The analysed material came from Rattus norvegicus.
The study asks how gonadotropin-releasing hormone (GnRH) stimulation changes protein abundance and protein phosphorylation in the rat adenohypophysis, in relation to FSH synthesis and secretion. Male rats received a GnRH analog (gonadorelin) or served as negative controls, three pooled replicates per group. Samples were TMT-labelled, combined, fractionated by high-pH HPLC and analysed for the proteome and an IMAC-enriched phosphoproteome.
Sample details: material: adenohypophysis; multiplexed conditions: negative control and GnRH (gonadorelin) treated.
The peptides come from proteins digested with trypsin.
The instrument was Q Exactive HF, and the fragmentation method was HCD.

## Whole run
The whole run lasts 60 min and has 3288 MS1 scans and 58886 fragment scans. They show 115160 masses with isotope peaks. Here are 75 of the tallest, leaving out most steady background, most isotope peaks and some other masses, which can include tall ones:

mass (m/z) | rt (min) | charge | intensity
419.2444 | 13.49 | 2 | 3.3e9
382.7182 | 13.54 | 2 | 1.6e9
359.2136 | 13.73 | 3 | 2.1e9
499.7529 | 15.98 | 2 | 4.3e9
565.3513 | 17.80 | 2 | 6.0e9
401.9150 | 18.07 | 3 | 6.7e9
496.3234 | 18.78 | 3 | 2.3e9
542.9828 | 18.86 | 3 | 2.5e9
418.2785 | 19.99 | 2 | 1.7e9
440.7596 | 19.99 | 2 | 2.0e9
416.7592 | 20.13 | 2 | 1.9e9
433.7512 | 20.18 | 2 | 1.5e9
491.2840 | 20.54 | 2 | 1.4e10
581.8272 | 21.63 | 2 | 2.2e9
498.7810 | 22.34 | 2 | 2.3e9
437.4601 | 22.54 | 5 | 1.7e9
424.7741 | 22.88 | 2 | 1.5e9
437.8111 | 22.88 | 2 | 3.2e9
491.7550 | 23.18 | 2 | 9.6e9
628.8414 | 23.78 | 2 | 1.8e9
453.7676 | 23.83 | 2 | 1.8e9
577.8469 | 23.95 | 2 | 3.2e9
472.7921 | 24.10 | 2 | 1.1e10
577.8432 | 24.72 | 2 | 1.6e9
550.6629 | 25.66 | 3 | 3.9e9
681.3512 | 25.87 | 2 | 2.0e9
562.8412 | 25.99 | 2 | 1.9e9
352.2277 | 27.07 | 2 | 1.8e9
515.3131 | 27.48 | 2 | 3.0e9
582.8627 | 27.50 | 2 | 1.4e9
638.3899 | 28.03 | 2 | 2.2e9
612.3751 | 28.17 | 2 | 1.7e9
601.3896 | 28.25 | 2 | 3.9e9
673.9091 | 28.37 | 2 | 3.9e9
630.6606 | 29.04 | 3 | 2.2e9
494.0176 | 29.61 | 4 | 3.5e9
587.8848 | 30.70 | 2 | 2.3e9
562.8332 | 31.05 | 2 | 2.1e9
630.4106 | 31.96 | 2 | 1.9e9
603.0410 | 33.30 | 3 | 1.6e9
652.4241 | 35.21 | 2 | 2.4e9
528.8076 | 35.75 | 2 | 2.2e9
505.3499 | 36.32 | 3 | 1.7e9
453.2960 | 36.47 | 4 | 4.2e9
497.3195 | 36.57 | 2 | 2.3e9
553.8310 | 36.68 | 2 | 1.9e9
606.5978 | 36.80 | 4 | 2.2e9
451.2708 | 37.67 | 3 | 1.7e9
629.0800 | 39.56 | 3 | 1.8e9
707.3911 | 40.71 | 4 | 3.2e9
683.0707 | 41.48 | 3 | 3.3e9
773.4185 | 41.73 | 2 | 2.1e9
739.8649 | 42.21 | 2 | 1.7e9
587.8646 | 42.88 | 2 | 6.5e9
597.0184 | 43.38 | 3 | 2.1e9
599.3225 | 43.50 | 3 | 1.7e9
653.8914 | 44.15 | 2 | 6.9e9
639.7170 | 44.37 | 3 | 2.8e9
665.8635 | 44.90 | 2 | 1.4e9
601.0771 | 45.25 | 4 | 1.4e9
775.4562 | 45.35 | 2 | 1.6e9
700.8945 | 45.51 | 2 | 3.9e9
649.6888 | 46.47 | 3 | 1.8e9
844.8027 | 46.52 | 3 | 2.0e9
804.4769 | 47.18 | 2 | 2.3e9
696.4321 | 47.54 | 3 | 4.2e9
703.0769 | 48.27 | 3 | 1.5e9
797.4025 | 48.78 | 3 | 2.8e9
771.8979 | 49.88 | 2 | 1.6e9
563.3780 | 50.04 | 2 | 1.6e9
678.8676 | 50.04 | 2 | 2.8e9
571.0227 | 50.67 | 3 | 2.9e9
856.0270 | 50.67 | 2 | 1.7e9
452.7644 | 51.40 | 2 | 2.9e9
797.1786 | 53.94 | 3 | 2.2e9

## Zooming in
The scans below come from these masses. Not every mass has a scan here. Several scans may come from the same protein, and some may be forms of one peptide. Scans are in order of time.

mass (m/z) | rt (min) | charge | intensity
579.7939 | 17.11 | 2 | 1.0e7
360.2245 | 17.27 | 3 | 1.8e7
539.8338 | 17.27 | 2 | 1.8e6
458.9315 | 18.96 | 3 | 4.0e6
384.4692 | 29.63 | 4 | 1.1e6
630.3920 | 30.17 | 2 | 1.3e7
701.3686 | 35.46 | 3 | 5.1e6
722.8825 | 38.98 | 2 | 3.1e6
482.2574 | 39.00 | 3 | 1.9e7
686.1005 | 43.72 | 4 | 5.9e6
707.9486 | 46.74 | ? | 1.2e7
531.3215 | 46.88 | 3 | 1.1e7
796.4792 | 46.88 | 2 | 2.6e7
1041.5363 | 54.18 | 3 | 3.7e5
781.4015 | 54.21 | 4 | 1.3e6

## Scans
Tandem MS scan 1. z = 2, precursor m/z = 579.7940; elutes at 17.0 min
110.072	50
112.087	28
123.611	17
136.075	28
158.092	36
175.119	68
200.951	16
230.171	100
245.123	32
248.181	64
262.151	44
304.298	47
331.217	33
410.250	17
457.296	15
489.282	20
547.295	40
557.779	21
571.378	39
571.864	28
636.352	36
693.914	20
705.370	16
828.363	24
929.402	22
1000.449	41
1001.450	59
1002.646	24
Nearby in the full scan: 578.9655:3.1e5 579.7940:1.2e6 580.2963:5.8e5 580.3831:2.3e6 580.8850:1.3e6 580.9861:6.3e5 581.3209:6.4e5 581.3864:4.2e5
Putative peptide: [+229.1629]-TTGFC[+57.0215]TSR
Probability: 0.98
Fragment ions:
230.171: whole tag
175.119: y1
262.151: y2
158.092: y1-NH3
636.352: b4
331.217: b1
245.123: y2-NH3
112.087: imm(R-NH3)
828.363: y7
489.282: b3

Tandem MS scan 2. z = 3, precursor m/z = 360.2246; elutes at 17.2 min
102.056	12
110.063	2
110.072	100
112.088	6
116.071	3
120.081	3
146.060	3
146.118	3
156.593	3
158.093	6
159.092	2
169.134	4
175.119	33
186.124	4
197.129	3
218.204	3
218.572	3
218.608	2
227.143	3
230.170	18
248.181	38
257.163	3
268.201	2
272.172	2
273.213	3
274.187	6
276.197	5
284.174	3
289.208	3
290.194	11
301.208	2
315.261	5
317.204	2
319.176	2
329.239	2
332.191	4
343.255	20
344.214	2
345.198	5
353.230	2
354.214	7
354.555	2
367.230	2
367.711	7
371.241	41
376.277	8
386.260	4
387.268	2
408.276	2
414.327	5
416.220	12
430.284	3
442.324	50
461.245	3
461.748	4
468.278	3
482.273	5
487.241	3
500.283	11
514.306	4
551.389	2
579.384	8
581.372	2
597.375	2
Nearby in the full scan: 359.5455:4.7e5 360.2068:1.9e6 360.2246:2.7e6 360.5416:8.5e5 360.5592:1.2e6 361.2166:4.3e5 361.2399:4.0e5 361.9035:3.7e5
Putative peptide: [+229.1629]-LVHEPVR
Probability: 0.99
Fragment ions:
110.072: imm(H)
442.324: b2
371.241: y3
175.119: y1
343.255: b1
230.170: whole tag
102.056: imm(E)
500.283: y4
290.194: b3++
579.384: b3
158.093: y1-NH3
274.187: y2
112.088: imm(R-NH3)
414.327: a2
315.261: a1
482.273: y4-H2O
169.134: int PV-CO
186.124: y3++
257.163: y2-NH3
197.129: int PV
319.176: y5++
353.230: y3-H2O
551.389: a3

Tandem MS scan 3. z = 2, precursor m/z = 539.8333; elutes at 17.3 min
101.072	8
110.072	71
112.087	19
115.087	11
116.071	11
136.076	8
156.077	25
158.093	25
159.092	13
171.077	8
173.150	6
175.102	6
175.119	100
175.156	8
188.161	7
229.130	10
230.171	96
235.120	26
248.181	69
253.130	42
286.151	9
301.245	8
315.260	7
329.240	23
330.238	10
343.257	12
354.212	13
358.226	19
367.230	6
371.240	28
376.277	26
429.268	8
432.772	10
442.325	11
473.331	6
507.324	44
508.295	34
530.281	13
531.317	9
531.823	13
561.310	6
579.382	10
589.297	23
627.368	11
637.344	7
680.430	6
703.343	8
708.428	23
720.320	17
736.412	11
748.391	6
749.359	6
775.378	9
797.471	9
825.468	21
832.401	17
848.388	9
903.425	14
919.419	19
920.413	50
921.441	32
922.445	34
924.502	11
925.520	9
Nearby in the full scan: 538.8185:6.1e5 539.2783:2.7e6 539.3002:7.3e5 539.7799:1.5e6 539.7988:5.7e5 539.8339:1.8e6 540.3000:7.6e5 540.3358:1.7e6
The same neutral mass as scan 2, in a different charge state and at about the same time. The peaks in common include scan 2's b1, b2, b3, y1 and y3.
Putative peptide: [+229.1629]-LVHEPVR
Probability: 0.95
Fragment ions:
175.119: y1
230.171: whole tag
110.072: imm(H)
371.240: y3
158.093: y1-NH3
708.428: b4
112.087: imm(R-NH3)
354.212: y3-NH3
343.257: b1
736.412: y6
442.325: b2
579.382: b3
531.317: prec-NH3++
315.260: a1
637.344: y5
680.430: a4

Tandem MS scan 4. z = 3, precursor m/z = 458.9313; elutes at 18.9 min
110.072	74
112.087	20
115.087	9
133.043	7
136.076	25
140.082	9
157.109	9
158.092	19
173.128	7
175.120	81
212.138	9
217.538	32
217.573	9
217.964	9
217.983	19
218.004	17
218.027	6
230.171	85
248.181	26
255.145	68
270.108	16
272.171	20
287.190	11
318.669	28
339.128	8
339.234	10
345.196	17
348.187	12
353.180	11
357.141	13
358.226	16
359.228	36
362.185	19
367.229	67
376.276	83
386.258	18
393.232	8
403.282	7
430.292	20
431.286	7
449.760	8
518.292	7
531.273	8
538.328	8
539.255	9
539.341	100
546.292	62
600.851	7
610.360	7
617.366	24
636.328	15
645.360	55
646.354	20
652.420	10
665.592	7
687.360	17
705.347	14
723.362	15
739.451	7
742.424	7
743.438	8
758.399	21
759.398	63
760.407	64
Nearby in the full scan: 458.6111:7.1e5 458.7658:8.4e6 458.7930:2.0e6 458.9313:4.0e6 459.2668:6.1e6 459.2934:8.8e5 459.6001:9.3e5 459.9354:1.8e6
Putative peptide: [+229.1629]-HPGDSIYK[+229.1629]
Probability: 0.99
Fragment ions:
539.341: y2
230.171: whole tag
376.276: y1
110.072: imm(H)
367.229: b1
318.669: b4++
136.076: imm(Y)
362.185: b5++
270.108: int PGD
636.328: b4
723.362: b5
705.347: b5-H2O
357.141: int PGDS
353.180: b5-H2O++
339.234: a1
652.420: y3
739.451: y4

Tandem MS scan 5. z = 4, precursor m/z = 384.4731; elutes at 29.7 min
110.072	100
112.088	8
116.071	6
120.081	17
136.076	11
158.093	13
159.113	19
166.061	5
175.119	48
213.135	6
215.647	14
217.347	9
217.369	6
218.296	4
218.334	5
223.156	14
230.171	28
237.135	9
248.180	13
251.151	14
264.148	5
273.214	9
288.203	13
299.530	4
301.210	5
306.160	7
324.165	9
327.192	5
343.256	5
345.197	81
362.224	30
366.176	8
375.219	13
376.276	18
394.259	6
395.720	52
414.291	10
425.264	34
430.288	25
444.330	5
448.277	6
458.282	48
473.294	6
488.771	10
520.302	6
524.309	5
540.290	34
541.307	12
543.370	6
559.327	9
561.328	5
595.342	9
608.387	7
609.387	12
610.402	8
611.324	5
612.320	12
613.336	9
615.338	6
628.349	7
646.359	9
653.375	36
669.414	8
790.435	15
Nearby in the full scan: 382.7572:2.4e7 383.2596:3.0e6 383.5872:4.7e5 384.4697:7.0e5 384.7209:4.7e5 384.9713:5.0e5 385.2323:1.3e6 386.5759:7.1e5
Putative peptide: [+229.1629]-DITSVHLDHLR
Probability: 0.90
Fragment ions:
110.072: imm(H)
345.197: b1
395.720: y6++
175.119: y1
458.282: b2
653.375: y5
425.264: y3
540.290: y4
230.171: whole tag
430.288: a2
790.435: y6
251.151: int HL
223.156: int HL-CO
158.093: y1-NH3
288.203: y2
488.771: y8++
237.135: int VH
646.359: b4
324.165: int SVH
559.327: b3
112.088: imm(R-NH3)
366.176: int HLD
628.349: b4-H2O
213.135: y3++
264.148: y6+++
327.192: y5++

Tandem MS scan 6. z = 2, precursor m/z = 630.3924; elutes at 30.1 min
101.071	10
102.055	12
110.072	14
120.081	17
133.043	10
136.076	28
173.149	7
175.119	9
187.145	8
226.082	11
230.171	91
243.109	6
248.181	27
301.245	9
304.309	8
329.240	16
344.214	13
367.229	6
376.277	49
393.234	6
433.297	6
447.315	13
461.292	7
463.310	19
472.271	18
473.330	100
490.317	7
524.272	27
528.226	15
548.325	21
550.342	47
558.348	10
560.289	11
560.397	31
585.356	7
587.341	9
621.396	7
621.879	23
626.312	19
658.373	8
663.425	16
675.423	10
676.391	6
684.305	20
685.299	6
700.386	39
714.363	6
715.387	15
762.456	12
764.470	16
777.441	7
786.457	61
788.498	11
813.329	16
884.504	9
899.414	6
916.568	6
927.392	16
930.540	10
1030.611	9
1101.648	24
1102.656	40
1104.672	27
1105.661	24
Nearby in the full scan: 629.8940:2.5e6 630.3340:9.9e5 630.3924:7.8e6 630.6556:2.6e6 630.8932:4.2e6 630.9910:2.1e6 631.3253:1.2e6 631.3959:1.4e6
Putative peptide: [+229.1629]-NQLDIAK[+229.1629]
Probability: 0.99
Fragment ions:
230.171: whole tag
376.277: y1
700.386: b4
560.397: y3
621.879: prec-NH3++
472.271: b2
344.214: b1
447.315: y2
788.498: y5
675.423: y4
101.071: imm(Q)
884.504: b6
585.356: b3
916.568: y6
Likely also present: [+229.1629]-YMC[+57.0215]ENQATISSK[+229.1629]/3 at m/z 630.66, with y2 463.310, b2 524.272, y3 550.342, y4 663.425, b3 684.305, y5 764.470, b5 927.392

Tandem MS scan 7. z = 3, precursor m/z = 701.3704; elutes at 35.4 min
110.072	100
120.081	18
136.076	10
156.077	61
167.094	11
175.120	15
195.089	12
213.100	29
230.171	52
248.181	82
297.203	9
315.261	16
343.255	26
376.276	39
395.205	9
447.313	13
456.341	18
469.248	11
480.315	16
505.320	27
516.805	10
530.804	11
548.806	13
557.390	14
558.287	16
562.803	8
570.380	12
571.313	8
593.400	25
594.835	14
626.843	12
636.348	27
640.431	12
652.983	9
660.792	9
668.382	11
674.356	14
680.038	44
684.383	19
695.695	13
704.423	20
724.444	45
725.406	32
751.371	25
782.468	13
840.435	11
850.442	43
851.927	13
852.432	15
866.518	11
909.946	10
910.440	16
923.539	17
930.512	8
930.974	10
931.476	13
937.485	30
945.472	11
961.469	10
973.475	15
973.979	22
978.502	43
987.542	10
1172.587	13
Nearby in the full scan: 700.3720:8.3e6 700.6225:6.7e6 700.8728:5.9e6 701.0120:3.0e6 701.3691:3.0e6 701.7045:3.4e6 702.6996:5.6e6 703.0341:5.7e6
Putative peptide: [+229.1629]-ILTM[+15.9949]PEGHQVDLQGYR
Probability: 0.99
Fragment ions:
110.072: imm(H)
230.171: whole tag
680.038: prec-CH4SO+++
850.442: y7
978.502: y8
636.348: y5
343.255: b1
751.371: y6
704.423: b4
456.341: b2
923.539: b7-CH4SO
558.287: y9++
315.261: a1
175.120: y1
557.390: b3
695.695: prec-NH3+++
1172.587: y10
866.518: b6-CH4SO
961.469: y8-NH3
987.542: b7
136.076: imm(Y)
395.205: y3
562.803: b8++
930.512: b6

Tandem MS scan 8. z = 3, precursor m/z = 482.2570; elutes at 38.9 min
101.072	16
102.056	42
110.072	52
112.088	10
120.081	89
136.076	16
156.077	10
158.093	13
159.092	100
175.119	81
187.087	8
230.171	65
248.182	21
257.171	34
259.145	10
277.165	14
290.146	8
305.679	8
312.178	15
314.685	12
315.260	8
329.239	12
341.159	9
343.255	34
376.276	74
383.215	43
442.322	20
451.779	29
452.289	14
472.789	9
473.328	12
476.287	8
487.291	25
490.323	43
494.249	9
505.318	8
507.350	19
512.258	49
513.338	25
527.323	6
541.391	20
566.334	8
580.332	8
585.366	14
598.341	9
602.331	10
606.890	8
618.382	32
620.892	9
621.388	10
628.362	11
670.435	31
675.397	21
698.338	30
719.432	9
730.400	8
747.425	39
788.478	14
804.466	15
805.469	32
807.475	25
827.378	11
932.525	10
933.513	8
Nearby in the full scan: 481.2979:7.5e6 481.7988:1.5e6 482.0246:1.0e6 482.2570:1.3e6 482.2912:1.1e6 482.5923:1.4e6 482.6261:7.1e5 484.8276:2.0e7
Putative peptide: [+229.1629]-LFQEWEAHR
Probability: 0.99
Fragment ions:
159.092: imm(W)
120.081: imm(F)
175.119: y1
230.171: whole tag
110.072: imm(H)
512.258: y4
383.215: y3
490.323: b2
102.056: imm(E)
747.425: b4
343.255: b1
618.382: b3
698.338: y5
101.072: imm(Q)
312.178: y2
158.093: y1-NH3
827.378: y6
112.088: imm(R-NH3)
494.249: y4-H2O
719.432: a4
341.159: y5-NH3++
730.400: b4-NH3
315.260: a1

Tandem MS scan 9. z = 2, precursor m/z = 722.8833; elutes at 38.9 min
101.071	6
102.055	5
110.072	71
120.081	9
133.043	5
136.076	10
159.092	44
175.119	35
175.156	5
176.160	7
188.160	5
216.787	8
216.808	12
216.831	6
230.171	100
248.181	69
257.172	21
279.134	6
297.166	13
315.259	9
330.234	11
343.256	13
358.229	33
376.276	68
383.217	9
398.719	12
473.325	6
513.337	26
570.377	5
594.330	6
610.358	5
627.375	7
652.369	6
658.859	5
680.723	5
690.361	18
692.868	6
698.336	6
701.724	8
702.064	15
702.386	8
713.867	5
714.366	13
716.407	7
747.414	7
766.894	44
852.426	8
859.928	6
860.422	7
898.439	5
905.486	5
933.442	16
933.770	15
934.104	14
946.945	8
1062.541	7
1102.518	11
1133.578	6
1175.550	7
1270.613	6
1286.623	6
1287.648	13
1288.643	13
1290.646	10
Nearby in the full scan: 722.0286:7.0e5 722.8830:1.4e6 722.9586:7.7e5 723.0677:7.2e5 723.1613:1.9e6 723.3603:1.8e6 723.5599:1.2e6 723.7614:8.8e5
The same neutral mass as scan 8, at another charge and at about the same time. Recurring here: that scan's b1, b4, y1, y3 and y5.
Putative peptide: [+229.1629]-LFQEWEAHR
Probability: 0.98
Fragment ions:
230.171: whole tag
110.072: imm(H)
159.092: imm(W)
175.119: y1
343.256: b1
714.366: prec-NH3++
1102.518: y8
120.081: imm(F)
315.259: a1
383.217: y3
747.414: b4
1062.541: b6
101.071: imm(Q)
1133.578: b7
698.336: y5
713.867: prec-H2O++
102.055: imm(E)

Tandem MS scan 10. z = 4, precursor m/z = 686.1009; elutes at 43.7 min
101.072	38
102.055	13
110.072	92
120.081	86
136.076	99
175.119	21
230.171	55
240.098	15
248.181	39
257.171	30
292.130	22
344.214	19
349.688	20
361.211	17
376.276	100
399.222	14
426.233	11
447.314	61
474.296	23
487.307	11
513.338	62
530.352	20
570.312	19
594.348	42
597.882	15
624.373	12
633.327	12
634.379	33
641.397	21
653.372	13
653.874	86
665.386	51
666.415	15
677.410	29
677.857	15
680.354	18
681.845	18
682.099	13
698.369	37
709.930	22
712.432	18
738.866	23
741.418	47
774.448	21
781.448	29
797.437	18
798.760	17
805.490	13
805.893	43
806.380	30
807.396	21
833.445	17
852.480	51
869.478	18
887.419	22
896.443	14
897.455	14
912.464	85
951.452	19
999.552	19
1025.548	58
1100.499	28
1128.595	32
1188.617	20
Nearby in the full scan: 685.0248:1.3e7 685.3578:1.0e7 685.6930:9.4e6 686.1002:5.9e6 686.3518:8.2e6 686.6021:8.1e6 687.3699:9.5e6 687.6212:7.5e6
Putative peptide: [+229.1629]-GLSFFAFEHSEEYQQAQHK[+229.1629]
Probability: 0.99
Fragment ions:
376.276: y1
136.076: imm(Y)
110.072: imm(H)
120.081: imm(F)
513.338: y2
230.171: whole tag
852.480: b6
805.893: b12++
101.072: imm(Q)
634.379: b4
1128.595: b8
257.171: y2++
781.448: b5
738.866: y10++
292.130: int YQ
887.419: b13++
641.397: y3
807.396: y11++
951.452: b14++
999.552: b7
712.432: y4
681.845: prec-NH3++++
102.055: imm(E)
682.099: prec-NH3++++ 13C
624.373: y3-NH3
633.327: b9++
487.307: b3

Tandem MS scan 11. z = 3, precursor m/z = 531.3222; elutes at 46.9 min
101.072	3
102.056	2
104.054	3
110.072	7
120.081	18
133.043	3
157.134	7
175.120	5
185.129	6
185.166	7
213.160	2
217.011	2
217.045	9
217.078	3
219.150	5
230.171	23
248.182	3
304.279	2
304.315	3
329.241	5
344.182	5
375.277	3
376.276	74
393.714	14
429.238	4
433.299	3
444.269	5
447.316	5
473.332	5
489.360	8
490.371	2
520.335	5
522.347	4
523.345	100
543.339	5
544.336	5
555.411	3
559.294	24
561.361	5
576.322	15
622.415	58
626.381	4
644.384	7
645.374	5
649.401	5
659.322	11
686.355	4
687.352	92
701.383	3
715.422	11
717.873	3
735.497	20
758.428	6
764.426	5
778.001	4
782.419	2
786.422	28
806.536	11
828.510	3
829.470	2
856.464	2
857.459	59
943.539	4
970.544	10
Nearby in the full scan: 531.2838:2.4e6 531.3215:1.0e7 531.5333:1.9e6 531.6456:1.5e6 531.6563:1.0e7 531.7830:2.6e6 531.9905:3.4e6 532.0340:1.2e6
Putative peptide: [+229.1629]-VDDQVAIVFK[+229.1629]
Probability: 0.99
Fragment ions:
523.345: y2
687.352: b4
376.276: y1
857.459: b6
622.415: y3
786.422: b5
559.294: b3
230.171: whole tag
735.497: y4
120.081: imm(F)
806.536: y5
970.544: b7
185.166: int IV-CO
157.134: int AI-CO
185.129: int AI
758.428: a5
329.241: b1
444.269: b2
101.072: imm(Q)
829.470: a6
213.160: int IV

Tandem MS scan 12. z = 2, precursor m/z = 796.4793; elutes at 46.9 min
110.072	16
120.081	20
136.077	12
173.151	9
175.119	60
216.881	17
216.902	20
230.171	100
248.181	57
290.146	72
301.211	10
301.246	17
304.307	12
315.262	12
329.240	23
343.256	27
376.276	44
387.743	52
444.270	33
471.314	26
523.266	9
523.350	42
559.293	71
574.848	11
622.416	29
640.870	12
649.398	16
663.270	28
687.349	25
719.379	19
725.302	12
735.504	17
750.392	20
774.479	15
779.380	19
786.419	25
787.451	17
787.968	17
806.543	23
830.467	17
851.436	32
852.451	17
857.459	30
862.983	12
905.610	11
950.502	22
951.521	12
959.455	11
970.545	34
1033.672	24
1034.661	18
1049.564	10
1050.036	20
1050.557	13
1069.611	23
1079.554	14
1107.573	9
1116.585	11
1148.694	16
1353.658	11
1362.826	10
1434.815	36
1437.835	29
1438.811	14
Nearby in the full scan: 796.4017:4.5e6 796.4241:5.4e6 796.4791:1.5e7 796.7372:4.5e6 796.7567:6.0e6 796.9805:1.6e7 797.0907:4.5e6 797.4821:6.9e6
The same neutral mass as scan 11, at another charge and at about the same time. Shared peaks include scan 11's b5, b6, b7, y1, y2, y3, y4 and y5.
Putative peptide: [+229.1629]-VDDQVAIVFK[+229.1629]
Probability: 0.99
Fragment ions:
230.171: whole tag
559.293: b3
376.276: y1
523.350: y2
970.545: b7
444.270: b2
857.459: b6
622.416: y3
786.419: b5
687.349: b4
1033.672: y7
1069.611: b8
806.543: y5
329.240: b1
120.081: imm(F)
735.504: y4
787.968: prec-NH3++
301.246: a1
1148.694: y8
574.848: y8++
905.610: y6

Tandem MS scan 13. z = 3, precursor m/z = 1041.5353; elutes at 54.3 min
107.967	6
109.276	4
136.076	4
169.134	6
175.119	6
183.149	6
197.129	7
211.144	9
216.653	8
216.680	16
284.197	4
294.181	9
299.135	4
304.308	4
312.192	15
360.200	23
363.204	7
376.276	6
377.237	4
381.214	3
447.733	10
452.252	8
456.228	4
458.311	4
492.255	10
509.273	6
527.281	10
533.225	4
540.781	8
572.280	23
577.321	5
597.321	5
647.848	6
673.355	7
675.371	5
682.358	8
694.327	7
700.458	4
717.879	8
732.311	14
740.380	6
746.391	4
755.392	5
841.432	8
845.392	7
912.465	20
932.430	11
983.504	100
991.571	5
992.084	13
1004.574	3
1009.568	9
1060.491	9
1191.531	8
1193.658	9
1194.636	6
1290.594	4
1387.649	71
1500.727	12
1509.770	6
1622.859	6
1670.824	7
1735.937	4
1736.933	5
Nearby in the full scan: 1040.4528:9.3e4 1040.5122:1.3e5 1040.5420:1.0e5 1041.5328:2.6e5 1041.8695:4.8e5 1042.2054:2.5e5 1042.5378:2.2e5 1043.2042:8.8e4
Putative peptide: [+229.1629]-EAFYTAAPLTSAGILPVMQSLC[+57.0215]PDGQR
Probability: 0.99
Fragment ions:
983.504: b7
1387.649: y12
360.200: y3
572.280: y5
912.465: b6
312.192: int PLT
732.311: y6
1500.727: y13
932.430: y8
527.281: int PLTSAG
294.181: int PLT-H2O
211.144: int PL
1193.658: b9
1060.491: y9
1191.531: y10
841.432: b5
694.327: y12++
845.392: y7
197.129: int PV
1670.824: y15
169.134: int PV-CO
740.380: b4
1509.770: b13
175.119: y1
1622.859: b14
183.149: int PL-CO
1736.933: b15 13C
577.321: b3
284.197: int GIL
456.228: int PVMQ
136.076: imm(Y)
1290.594: y11
1735.937: b15

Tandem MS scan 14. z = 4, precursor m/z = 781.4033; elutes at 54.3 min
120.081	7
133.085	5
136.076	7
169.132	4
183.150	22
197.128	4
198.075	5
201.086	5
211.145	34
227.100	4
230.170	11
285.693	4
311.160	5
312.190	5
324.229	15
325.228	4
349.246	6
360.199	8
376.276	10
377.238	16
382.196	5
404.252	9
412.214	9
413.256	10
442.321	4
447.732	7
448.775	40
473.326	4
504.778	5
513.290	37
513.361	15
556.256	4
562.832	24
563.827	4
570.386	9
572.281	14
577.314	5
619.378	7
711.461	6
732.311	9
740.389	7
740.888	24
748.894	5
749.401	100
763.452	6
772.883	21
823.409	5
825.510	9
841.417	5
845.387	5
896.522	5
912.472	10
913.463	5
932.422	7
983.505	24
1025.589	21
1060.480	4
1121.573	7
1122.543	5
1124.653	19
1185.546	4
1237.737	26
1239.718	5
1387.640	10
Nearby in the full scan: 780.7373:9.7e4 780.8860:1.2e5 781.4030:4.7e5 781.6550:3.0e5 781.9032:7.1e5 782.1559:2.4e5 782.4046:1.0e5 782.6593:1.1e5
Same neutral mass as scan 13, at another charge and at about the same time. Recurring here: scan 13's b7, y3, y5, y6, y7, y8, y9 and y12.
Putative peptide: [+229.1629]-EAFYTAAPLTSAGILPVMQSLC[+57.0215]PDGQR
Probability: 0.90
Fragment ions:
983.505: b7
572.281: y5
230.170: whole tag
912.472: b6
1387.640: y12
732.311: y6
360.199: y3
932.422: y8
740.389: b4
120.081: imm(F)
136.076: imm(Y)
823.409: b5-H2O
577.314: b3
845.387: y7
841.417: b5
1060.480: y9

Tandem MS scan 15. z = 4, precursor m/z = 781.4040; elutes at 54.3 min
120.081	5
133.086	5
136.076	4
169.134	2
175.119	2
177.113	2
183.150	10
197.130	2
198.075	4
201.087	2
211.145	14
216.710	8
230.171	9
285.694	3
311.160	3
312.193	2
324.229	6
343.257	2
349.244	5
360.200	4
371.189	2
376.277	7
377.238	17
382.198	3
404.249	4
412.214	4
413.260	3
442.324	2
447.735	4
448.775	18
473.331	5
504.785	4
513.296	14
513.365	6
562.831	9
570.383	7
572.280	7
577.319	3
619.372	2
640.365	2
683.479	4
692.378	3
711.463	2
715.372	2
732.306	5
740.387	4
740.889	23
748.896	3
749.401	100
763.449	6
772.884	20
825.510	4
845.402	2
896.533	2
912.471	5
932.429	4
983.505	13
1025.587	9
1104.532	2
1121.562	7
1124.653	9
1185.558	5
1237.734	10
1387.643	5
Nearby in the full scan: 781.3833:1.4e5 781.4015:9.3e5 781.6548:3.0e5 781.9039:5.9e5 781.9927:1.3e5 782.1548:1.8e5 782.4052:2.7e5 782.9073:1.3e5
Same precursor as scan 14 and at about the same time. Recurring here: that scan's b6, b7, y3, y5, y6, y7, y8 and y12.
Putative peptide: [+229.1629]-EAFYTAAPLTSAGILPVMQSLC[+57.0215]PDGQR
Probability: 0.90
Fragment ions:
983.505: b7
230.171: whole tag
572.280: y5
1387.643: y12
120.081: imm(F)
912.471: b6
732.306: y6
740.387: b4
136.076: imm(Y)
932.429: y8
360.200: y3
577.319: b3
845.402: y7
175.119: y1

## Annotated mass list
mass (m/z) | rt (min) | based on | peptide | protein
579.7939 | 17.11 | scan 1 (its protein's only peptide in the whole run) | [+229.1629]-TTGFC[+57.0215]TSR | Col11a1 (rests on one peptide)
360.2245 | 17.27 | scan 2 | [+229.1629]-LVHEPVR | Abca2 (or a close relative)
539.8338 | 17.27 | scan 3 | [+229.1629]-LVHEPVR | Abca2 (or a close relative)
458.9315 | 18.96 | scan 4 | [+229.1629]-HPGDSIYK[+229.1629] | Pdp2
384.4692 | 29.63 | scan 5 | [+229.1629]-DITSVHLDHLR | Pdp2
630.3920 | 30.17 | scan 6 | [+229.1629]-NQLDIAK[+229.1629] | Abca2
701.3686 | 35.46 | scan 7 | [+229.1629]-ILTM[+15.9949]PEGHQVDLQGYR | Abca2
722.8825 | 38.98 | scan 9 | [+229.1629]-LFQEWEAHR | Tcf25
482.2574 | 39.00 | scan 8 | [+229.1629]-LFQEWEAHR | Tcf25
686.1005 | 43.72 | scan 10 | [+229.1629]-GLSFFAFEHSEEYQQAQHK[+229.1629] | Tcf25
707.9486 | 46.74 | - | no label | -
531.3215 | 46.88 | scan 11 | [+229.1629]-VDDQVAIVFK[+229.1629] | Ptpa
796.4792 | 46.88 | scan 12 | [+229.1629]-VDDQVAIVFK[+229.1629] | Ptpa
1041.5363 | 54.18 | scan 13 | [+229.1629]-EAFYTAAPLTSAGILPVMQSLC[+57.0215]PDGQR | Abca2
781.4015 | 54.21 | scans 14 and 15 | [+229.1629]-EAFYTAAPLTSAGILPVMQSLC[+57.0215]PDGQR | Abca2

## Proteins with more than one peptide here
- Scans 2, 3, 6, 7, 13, 14 and 15: 4 peptides of ATP-binding cassette sub-family A member 2 (Abca2, Q9ESR9). These scans cover residues 53-79, 249-264, 288-294 and 1634-1640 of its 2434 residues. 1 of the peptides could also come from a close relative.
- Scans 4 and 5: 2 peptides of [Pyruvate dehydrogenase [acetyl-transferring]]-phosphatase 2, mitochondrial (Pdp2, O88484). These scans cover residues 193-211 of its 530 residues.
- Scans 8, 9 and 10: 2 peptides of Ribosome quality control complex subunit TCF25 (Tcf25, A0A8I6ASZ5). These scans cover residues 245-263 and 392-400 of its 666 residues.